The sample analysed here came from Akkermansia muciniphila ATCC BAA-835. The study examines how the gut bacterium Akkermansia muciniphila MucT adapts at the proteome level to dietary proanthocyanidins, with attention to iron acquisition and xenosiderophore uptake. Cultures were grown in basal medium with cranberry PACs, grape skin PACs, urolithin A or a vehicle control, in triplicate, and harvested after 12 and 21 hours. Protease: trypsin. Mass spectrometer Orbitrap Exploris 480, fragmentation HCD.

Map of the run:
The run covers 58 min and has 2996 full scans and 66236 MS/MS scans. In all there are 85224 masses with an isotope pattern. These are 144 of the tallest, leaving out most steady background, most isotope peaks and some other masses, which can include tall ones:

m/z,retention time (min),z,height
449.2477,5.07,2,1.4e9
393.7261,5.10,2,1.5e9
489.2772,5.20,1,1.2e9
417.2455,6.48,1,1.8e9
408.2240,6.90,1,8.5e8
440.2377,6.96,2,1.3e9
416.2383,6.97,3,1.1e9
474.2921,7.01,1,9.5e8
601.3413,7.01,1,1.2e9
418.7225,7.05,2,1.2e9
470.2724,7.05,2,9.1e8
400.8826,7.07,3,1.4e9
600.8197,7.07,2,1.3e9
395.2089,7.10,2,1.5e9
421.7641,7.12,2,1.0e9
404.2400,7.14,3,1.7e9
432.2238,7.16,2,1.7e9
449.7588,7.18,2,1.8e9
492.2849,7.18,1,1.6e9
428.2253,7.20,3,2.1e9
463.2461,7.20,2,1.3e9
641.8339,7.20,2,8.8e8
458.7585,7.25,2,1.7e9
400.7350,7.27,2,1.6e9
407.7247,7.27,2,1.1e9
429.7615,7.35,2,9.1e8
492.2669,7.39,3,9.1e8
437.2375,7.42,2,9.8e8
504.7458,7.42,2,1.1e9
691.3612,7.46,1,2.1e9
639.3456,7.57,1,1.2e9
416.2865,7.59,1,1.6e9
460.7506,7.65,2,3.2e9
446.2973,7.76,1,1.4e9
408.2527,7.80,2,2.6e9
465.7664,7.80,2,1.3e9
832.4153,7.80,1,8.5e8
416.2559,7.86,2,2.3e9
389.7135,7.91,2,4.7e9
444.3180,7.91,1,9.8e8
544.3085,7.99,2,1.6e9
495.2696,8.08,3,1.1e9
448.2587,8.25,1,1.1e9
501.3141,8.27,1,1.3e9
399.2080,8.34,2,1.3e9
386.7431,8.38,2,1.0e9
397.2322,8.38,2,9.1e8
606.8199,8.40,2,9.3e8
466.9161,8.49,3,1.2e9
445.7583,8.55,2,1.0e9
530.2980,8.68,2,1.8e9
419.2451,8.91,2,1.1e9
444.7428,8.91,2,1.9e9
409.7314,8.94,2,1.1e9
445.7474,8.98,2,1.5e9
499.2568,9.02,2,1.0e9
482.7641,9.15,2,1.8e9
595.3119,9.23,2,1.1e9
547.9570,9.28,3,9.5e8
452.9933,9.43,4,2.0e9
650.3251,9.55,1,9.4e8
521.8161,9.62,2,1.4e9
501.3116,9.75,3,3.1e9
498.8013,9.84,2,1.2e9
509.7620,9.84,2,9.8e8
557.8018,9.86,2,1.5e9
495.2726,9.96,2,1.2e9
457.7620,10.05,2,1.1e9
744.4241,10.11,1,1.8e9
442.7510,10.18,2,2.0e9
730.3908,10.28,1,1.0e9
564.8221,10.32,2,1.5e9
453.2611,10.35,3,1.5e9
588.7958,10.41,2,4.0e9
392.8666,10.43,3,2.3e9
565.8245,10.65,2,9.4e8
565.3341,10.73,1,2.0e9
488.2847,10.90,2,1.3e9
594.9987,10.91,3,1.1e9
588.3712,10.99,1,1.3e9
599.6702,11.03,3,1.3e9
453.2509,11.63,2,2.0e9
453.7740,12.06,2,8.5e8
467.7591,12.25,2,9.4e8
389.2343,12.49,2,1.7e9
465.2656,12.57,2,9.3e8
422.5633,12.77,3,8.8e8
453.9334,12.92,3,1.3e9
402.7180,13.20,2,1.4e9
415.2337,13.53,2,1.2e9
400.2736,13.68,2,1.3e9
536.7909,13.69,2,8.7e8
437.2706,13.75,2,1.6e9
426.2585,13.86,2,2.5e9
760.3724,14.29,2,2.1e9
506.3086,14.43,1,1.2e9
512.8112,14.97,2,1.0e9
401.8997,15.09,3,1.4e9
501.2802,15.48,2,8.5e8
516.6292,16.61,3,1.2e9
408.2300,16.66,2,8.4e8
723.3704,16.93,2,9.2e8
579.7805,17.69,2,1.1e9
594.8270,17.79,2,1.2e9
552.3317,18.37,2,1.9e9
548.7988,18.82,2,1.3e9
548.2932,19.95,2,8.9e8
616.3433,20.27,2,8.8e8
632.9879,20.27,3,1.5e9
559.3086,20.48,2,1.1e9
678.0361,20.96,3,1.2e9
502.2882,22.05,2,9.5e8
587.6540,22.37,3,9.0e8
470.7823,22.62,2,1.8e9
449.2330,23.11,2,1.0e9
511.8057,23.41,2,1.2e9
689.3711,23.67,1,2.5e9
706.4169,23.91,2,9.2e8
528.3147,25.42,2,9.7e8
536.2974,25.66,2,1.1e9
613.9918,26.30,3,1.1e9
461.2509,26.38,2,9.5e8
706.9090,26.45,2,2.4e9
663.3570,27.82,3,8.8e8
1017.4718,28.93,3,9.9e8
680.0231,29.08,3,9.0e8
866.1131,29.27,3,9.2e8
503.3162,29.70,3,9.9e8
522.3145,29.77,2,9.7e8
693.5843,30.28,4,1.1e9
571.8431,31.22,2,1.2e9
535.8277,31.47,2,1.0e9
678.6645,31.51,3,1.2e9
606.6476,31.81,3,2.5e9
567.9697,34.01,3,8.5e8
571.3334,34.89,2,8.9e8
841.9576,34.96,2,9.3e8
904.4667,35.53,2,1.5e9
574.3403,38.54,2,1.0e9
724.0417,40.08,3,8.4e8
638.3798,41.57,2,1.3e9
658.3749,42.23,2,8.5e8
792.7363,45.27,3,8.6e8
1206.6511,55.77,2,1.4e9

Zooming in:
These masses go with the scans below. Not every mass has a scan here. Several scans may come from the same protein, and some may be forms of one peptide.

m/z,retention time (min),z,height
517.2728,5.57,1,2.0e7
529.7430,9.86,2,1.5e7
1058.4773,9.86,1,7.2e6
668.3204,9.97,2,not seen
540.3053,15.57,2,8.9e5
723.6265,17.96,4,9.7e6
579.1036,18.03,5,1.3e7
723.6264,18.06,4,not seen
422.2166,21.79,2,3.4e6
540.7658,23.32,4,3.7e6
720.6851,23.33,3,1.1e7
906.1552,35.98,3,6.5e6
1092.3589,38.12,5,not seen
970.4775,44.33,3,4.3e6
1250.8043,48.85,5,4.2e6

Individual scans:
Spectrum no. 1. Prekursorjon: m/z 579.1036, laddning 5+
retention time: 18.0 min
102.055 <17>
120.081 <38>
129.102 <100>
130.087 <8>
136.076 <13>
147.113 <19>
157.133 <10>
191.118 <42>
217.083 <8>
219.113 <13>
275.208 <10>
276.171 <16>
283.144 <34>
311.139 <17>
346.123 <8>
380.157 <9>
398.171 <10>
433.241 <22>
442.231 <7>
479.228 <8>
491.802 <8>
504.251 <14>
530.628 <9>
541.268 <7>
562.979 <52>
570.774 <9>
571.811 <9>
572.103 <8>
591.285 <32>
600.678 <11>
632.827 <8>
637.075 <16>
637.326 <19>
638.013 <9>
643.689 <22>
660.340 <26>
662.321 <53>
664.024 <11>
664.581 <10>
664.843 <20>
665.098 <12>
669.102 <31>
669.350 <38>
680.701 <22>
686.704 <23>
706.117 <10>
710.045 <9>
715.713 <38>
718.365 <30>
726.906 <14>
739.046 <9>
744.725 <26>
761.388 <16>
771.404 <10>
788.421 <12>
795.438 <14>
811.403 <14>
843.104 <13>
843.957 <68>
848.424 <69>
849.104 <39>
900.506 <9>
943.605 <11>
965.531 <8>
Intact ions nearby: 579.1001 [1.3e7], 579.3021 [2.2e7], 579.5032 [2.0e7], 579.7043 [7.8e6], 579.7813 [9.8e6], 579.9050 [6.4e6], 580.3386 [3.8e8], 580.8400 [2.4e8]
Peptide: AFKPSESSEELPHAERQHMLQAIKK 99%
Protein: TPR repeat-containing protein (Amuc_1776, B2UMN8)
Marked peaks:
imm. E: 102.055
imm. F: 120.081
y1-H2O: 129.102
y1-NH3: 130.087
y1: 147.113
a2: 191.118
b2: 219.113
y2: 275.208
int. SEE: 346.123
int. KPSE: 442.231
y13+++: 530.628
y14+++: 562.979
y15+++: 600.678
y16+++: 643.689
b6: 660.340
y17+++: 686.704
y18+++: 715.713
y12++: 726.906
y19+++: 744.725
y13++: 795.438
y14++: 843.957
y22+++: 849.104
y15++: 900.506
Likely interfering peptide: YFSVASGGGTGR, 2+, precursor 579.78. Ions: b2 311.139, b3 398.171, y6 504.251, y7 591.285, y8 662.321, y9 761.388, y10 848.424

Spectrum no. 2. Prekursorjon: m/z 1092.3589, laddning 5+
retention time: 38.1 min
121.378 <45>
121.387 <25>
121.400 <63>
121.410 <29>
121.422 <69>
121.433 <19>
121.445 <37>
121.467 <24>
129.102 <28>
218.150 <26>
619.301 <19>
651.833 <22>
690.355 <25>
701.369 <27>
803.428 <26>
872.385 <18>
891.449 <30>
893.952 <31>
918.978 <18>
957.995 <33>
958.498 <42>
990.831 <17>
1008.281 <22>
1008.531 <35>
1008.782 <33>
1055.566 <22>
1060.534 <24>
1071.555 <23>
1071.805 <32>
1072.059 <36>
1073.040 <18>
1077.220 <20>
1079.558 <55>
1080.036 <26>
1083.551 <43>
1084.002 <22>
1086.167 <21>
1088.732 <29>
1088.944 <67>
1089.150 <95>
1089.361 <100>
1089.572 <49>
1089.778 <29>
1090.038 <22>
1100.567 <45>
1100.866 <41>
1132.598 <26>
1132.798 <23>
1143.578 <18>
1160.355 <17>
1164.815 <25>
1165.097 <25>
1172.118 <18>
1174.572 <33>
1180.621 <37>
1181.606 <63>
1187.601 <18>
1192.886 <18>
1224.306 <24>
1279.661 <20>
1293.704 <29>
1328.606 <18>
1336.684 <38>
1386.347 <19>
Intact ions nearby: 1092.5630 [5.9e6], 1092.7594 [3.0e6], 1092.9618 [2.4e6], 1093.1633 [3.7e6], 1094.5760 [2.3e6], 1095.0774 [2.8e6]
Peptide: unassigned

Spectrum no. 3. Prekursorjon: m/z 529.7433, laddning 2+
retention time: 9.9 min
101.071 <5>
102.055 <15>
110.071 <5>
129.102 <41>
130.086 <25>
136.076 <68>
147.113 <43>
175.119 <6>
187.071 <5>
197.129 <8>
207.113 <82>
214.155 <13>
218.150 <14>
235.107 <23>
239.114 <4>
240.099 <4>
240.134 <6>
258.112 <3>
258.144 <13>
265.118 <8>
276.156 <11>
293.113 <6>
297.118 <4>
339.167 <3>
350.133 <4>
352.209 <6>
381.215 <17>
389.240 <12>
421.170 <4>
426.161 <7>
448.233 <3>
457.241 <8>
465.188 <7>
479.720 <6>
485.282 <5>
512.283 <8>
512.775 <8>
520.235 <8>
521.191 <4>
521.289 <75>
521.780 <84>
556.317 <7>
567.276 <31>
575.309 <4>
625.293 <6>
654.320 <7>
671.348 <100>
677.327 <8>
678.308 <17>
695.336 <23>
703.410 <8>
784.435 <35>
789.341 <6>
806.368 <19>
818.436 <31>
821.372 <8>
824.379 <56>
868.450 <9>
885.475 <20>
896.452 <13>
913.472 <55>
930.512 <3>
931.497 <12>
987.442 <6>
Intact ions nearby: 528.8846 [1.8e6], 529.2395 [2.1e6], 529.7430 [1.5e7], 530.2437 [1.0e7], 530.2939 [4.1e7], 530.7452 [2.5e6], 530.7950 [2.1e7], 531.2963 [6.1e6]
Peptide: AYEQGEYAK 99%
Protein: TPR repeat-containing protein (Amuc_1776, B2UMN8)
Marked peaks:
imm. Q: 101.071
imm. E: 102.055
y1-H2O: 129.102
y1-NH3: 130.086
imm. Y: 136.076
y1: 147.113
a2: 207.113
y2: 218.150
b2: 235.107
y6-H2O++: 339.167
int. GEY: 350.133
y3: 381.215
int. YEQ: 421.170
y5: 567.276
y6-H2O: 677.327
y6-NH3: 678.308
y6: 695.336
y7-H2O: 806.368
y7: 824.379
y8: 987.442
Likely interfering peptide: RLTNADLEK, 2+, precursor 530.29. Ions: y2 276.156, y3 389.240, b4 485.282, b5 556.317, b6 671.348, b7 784.435, b8 913.472

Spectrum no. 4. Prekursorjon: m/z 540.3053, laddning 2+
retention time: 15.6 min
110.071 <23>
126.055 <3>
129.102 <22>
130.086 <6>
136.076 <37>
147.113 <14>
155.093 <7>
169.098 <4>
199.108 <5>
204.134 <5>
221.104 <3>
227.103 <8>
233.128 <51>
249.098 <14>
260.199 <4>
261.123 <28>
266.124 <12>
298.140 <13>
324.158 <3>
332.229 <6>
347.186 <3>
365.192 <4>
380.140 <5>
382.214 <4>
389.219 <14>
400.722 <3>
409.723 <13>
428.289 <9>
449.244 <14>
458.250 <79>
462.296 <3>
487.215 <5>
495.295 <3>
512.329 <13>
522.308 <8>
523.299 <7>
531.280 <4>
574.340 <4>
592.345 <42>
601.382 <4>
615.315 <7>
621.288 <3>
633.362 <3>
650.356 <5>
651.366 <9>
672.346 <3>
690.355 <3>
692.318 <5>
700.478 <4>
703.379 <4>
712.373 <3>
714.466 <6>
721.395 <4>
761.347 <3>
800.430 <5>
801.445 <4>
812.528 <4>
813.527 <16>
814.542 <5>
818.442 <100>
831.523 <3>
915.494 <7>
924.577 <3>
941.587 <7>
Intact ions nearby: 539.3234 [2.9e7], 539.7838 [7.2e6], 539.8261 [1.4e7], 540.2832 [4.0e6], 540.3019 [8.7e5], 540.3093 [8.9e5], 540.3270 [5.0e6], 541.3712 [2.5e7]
Peptide: [Gln->pyro-Glu]-QHMLQAIKK 99%
Protein: TPR repeat-containing protein (Amuc_1776, B2UMN8)
Marked peaks:
imm. H: 110.071
y1-H2O: 129.102
y1-NH3: 130.086
y1: 147.113
a2: 221.104
b2: 249.098
b3: 380.140
b8-H2O++: 458.250
b5: 621.288
b6: 692.318
y6: 700.478
y7: 831.523
b8-H2O: 915.494

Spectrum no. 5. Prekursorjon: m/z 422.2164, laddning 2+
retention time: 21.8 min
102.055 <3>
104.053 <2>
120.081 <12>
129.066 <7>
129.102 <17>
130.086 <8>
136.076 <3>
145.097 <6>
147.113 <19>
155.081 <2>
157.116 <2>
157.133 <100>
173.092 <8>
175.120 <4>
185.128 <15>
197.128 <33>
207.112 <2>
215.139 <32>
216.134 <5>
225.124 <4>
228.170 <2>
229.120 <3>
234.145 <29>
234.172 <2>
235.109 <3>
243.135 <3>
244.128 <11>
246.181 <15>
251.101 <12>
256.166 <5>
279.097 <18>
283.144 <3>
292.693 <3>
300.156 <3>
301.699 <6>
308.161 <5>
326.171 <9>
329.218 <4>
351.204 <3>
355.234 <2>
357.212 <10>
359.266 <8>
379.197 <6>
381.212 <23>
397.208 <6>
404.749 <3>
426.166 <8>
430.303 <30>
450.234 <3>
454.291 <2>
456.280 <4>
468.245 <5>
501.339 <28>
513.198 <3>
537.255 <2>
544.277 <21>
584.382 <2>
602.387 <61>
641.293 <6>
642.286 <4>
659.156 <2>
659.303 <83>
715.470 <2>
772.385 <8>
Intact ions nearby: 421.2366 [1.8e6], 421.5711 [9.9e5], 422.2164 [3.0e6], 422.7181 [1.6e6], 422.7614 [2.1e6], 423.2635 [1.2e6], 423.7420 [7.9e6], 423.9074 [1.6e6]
Peptide: AIDYFSK 99%
Protein: TPR repeat-containing protein (Amuc_1776, B2UMN8)
Marked peaks:
imm. F: 120.081
y1-H2O: 129.102
y1-NH3: 130.086
imm. Y: 136.076
y1: 147.113
a2: 157.133
b2: 185.128
int. FS-CO: 207.112
y2-H2O: 216.134
int. ID: 229.120
y2: 234.145
int. FS: 235.109
int. DY-CO: 251.101
int. DY: 279.097
b3: 300.156
y3: 381.212
int. DYF: 426.166
int. DYFS: 513.198
y4: 544.277
y5-H2O: 641.293
y5: 659.303
y6: 772.385

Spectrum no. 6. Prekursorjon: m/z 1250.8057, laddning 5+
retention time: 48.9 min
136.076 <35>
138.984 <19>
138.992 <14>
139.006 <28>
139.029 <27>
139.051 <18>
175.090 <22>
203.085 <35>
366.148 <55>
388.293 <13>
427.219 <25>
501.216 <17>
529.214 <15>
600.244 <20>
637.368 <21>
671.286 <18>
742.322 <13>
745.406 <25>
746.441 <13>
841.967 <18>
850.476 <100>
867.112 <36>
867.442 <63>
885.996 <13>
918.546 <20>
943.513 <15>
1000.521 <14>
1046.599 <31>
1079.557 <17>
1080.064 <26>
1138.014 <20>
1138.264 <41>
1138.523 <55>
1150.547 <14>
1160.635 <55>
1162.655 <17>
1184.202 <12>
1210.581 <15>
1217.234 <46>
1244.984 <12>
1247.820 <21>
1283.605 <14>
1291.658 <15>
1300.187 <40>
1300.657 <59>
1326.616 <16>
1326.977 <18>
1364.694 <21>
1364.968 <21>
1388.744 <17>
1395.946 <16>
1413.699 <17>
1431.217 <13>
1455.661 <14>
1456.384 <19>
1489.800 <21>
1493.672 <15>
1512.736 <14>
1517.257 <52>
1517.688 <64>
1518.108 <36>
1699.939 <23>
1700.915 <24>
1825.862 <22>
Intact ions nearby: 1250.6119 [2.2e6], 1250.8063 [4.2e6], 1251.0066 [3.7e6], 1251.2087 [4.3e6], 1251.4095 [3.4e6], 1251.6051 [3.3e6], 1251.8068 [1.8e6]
Peptide: unassigned

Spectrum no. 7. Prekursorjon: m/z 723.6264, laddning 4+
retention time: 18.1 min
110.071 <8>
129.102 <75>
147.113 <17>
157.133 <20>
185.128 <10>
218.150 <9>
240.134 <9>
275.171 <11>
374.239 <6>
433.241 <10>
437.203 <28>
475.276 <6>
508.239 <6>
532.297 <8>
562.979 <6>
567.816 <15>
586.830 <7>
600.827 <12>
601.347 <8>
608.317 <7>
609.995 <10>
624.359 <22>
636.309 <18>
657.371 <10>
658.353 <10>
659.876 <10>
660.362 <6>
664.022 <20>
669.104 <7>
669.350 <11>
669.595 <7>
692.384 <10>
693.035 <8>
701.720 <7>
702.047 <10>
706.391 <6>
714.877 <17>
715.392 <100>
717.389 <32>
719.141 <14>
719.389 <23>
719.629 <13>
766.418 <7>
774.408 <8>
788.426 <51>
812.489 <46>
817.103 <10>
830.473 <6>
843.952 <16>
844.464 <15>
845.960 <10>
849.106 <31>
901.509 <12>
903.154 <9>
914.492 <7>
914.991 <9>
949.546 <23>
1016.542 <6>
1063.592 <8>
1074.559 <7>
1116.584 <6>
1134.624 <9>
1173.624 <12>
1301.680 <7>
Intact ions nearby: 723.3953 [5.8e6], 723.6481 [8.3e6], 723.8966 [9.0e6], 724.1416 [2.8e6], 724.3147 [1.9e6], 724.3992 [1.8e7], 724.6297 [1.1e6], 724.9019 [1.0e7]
The same neutral mass as scan 1, in a different charge state and at about the same time. The peaks in common include that scan's y1, y14++, y14+++ and y22+++.
Peptide: AFKPSESSEELPHAERQHMLQAIKK 60%
Protein: TPR repeat-containing protein (Amuc_1776, B2UMN8), if the peptide is right
Marked peaks:
imm. H: 110.071
y1-H2O: 129.102
y1: 147.113
y14+++: 562.979
y23++++: 669.104
y23++++ M+1: 669.350
y14++: 843.952
y22+++: 849.106
y19++: 1116.584
Likely interfering peptide: EALGQHPVEIVGAK, 2+, precursor 724.40. Ions: y2 218.150, y3 275.171, y4 374.239, b6 636.309, y8 812.489, y9 949.546, b10 1074.559, y11 1134.624, b11 1173.624, b13 1301.680

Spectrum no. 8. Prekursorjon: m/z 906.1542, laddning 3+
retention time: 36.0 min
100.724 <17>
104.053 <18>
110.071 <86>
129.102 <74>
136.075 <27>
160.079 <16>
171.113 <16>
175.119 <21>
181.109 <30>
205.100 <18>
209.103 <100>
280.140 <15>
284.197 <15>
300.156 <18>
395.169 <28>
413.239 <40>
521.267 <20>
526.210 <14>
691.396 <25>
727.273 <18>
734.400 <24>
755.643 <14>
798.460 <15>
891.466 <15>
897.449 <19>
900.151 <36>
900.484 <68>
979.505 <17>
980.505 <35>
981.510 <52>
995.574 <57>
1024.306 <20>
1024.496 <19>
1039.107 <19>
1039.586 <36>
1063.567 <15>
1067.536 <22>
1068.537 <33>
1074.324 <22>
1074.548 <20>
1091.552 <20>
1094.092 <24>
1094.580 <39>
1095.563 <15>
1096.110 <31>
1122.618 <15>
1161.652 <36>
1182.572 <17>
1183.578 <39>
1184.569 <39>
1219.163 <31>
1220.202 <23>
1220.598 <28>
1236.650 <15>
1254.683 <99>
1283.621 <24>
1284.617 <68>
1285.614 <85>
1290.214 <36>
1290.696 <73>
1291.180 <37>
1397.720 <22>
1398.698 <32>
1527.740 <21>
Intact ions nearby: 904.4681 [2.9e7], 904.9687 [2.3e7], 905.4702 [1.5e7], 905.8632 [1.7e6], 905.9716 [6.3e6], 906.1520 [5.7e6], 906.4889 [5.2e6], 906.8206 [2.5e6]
Peptide: HAADMNSPALITLPESTPLILRAER 90%
Protein: TPR repeat-containing protein (Amuc_1776, B2UMN8)
Marked peaks:
imm. M: 104.053
imm. H: 110.071
y1: 175.119
a2: 181.109
b2: 209.103
b3: 280.140
b4: 395.169
b5: 526.210
y12++: 691.396
y14++: 798.460
precursor-H2O+++: 900.151
precursor-NH3+++: 900.484
b19++: 980.505
y19++: 1039.107
y21++: 1161.652
y22++: 1219.163
y23++: 1254.683
y24++: 1290.214

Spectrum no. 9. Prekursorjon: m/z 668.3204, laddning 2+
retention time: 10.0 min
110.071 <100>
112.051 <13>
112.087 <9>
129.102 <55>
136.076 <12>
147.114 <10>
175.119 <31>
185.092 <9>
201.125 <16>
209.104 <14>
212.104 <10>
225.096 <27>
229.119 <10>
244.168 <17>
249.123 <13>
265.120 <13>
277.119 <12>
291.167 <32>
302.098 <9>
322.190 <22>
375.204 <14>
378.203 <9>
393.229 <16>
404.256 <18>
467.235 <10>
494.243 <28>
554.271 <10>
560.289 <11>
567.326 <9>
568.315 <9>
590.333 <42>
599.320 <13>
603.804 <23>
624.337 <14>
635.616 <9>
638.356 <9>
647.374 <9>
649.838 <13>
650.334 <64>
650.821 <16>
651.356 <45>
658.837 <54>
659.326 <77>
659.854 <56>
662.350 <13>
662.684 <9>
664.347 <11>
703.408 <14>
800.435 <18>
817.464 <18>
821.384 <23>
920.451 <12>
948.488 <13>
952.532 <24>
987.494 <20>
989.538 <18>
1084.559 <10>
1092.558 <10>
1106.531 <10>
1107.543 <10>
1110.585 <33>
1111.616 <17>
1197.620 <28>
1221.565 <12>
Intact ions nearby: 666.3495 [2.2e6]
Peptide: ESGNMNLSKAER 99%
Protein: TPR repeat-containing protein (Amuc_1776, B2UMN8)
Marked peaks:
imm. R-NH3: 112.087
y1: 175.119
y3: 375.204
y10++: 560.289
y5: 590.333
y11++: 603.804
precursor-H2O++: 659.326
y6: 703.408
y7-NH3: 800.435
y7: 817.464
y8: 948.488

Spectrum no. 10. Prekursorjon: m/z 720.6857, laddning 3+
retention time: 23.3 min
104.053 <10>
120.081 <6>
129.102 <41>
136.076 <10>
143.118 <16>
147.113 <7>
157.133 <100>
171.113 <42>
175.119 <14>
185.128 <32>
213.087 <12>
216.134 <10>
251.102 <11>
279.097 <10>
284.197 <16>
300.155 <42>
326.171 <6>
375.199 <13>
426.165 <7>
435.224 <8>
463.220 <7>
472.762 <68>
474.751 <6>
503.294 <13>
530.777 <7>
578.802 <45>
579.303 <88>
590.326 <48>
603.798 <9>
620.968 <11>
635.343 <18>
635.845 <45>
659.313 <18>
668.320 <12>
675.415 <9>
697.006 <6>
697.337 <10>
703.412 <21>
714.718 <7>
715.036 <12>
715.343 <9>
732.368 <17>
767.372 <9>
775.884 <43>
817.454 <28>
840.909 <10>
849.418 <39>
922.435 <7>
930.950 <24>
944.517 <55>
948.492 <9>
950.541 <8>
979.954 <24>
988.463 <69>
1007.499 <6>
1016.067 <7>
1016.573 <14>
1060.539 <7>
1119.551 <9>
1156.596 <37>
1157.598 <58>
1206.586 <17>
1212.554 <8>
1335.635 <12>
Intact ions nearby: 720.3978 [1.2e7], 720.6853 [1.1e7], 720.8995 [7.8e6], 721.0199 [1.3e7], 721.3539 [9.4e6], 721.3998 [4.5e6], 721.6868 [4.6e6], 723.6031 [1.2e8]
Compared with scan 9, this peptide measures about 824.41 Da heavier. The peaks in common include that scan's y1, y3, y5, y6, y7, y8 and y11++.
Peptide: AIDYFSKESGNMNLSKAER 99%
Protein: TPR repeat-containing protein (Amuc_1776, B2UMN8)
Marked peaks:
imm. M: 104.053
imm. F: 120.081
imm. Y: 136.076
a2: 157.133
y1: 175.119
b2: 185.128
int. SK: 216.134
int. DY-CO: 251.102
int. DY: 279.097
b3: 300.155
y3: 375.199
int. DYF: 426.165
a4: 435.224
b4: 463.220
y8++: 474.751
y4: 503.294
y5: 590.326
y11++: 603.798
y16+++: 620.968
y12-H2O++: 659.313
y12++: 668.320
y18+++: 697.006
y18+++ M+1: 697.337
y6: 703.412
y13++: 732.368
y14-NH3++: 767.372
y14++: 775.884
y7: 817.454
y15-NH3++: 840.909
y15++: 849.418
y16-NH3++: 922.435
y16++: 930.950
y8: 948.492
y17-NH3++: 979.954
y17++: 988.463
y10: 1119.551
y11: 1206.586
b11: 1212.554
y12: 1335.635
Likely interfering peptide: AVLPDPGDLGKTTR, 2+, precursor 720.40. Ions: b2 171.113, b3 284.197, y6 675.415, y9 944.517, y11 1156.596

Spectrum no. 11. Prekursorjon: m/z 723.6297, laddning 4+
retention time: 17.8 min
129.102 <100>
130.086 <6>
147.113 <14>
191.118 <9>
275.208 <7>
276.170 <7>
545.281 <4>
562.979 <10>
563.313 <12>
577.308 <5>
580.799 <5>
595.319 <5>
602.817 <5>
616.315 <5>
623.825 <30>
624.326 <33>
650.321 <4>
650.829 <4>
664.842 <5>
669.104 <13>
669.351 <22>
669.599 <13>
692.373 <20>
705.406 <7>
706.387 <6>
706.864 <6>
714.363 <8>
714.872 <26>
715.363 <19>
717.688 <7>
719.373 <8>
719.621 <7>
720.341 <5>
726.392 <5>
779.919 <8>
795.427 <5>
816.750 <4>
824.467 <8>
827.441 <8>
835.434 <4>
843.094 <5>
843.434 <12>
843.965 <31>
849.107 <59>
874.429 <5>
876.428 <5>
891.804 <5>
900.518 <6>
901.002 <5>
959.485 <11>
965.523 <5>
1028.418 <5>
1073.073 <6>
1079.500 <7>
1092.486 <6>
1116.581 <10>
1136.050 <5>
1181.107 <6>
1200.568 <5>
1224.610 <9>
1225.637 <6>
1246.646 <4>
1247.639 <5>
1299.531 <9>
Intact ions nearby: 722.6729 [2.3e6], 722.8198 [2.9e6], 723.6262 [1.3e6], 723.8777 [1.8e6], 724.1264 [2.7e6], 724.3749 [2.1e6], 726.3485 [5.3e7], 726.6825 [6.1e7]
Same neutral mass as scan 1, in a different charge state and at about the same time. Shared peaks include scan 1's y1, y2, y13++, y14++, y14+++, y15++ and y22+++.
Peptide: AFKPSESSEELPHAERQHMLQAIKK 99%
Protein: TPR repeat-containing protein (Amuc_1776, B2UMN8)
Marked peaks:
y1-H2O: 129.102
y1-NH3: 130.086
y1: 147.113
a2: 191.118
y2: 275.208
y14+++: 562.979
y14+++ M+1: 563.313
y23++++: 669.104
y23++++ M+1: 669.351
y23++++ M+2: 669.599
precursor-NH3++++: 719.373
precursor-NH3++++ M+1: 719.621
b13++: 720.341
y13++: 795.427
y21+++: 816.750
y14++: 843.965
y22+++: 849.107
y23+++: 891.804
y15++: 900.518
y18++: 1073.073
b10: 1092.486
y19++: 1116.581
y20++: 1181.107
y21++: 1224.610

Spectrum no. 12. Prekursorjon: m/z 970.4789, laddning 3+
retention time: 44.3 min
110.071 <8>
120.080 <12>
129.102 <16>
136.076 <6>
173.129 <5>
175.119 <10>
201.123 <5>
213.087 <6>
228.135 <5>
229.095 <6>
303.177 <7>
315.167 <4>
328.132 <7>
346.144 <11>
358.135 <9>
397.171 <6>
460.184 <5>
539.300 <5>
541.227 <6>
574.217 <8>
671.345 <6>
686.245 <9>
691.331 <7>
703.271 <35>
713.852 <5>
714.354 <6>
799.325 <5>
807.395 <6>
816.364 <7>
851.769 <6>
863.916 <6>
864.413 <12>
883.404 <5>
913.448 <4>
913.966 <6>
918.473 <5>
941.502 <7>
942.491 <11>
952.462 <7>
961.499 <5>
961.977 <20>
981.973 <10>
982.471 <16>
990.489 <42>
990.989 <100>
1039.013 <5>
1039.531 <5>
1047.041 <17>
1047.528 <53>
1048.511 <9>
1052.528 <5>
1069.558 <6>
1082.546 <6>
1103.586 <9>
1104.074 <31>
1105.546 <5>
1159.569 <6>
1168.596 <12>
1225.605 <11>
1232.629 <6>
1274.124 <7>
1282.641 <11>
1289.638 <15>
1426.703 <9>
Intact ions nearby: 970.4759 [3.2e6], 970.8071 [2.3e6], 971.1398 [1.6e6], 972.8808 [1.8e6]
Peptide: no confident match

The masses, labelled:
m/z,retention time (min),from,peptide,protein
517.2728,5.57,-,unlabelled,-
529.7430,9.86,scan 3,AYEQGEYAK,TPR repeat-containing protein (B2UMN8)
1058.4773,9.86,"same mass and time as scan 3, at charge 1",AYEQGEYAK,TPR repeat-containing protein (B2UMN8)
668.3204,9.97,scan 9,ESGNMNLSKAER,TPR repeat-containing protein (B2UMN8)
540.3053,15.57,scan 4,[Gln->pyro-Glu]-QHMLQAIKK,TPR repeat-containing protein (B2UMN8)
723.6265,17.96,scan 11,AFKPSESSEELPHAERQHMLQAIKK,TPR repeat-containing protein (B2UMN8)
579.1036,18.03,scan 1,AFKPSESSEELPHAERQHMLQAIKK,TPR repeat-containing protein (B2UMN8)
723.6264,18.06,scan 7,AFKPSESSEELPHAERQHMLQAIKK (uncertain),"TPR repeat-containing protein (B2UMN8), if the peptide is right"
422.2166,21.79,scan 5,AIDYFSK,TPR repeat-containing protein (B2UMN8)
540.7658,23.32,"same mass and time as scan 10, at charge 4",AIDYFSKESGNMNLSKAER,TPR repeat-containing protein (B2UMN8)
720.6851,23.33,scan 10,AIDYFSKESGNMNLSKAER,TPR repeat-containing protein (B2UMN8)
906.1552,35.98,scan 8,HAADMNSPALITLPESTPLILRAER,TPR repeat-containing protein (B2UMN8)
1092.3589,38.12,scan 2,unlabelled,-
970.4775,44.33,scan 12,unlabelled,-
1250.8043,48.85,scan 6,unlabelled,-

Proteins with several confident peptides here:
- Scans 1, 3, 4, 5, 8, 9, 10 and 11: 7 peptides of TPR repeat-containing protein (Amuc_1776, B2UMN8). These scans cover residues 528-552, 587-614 and 756-780 of its 804 residues. Scan 7 may belong here too.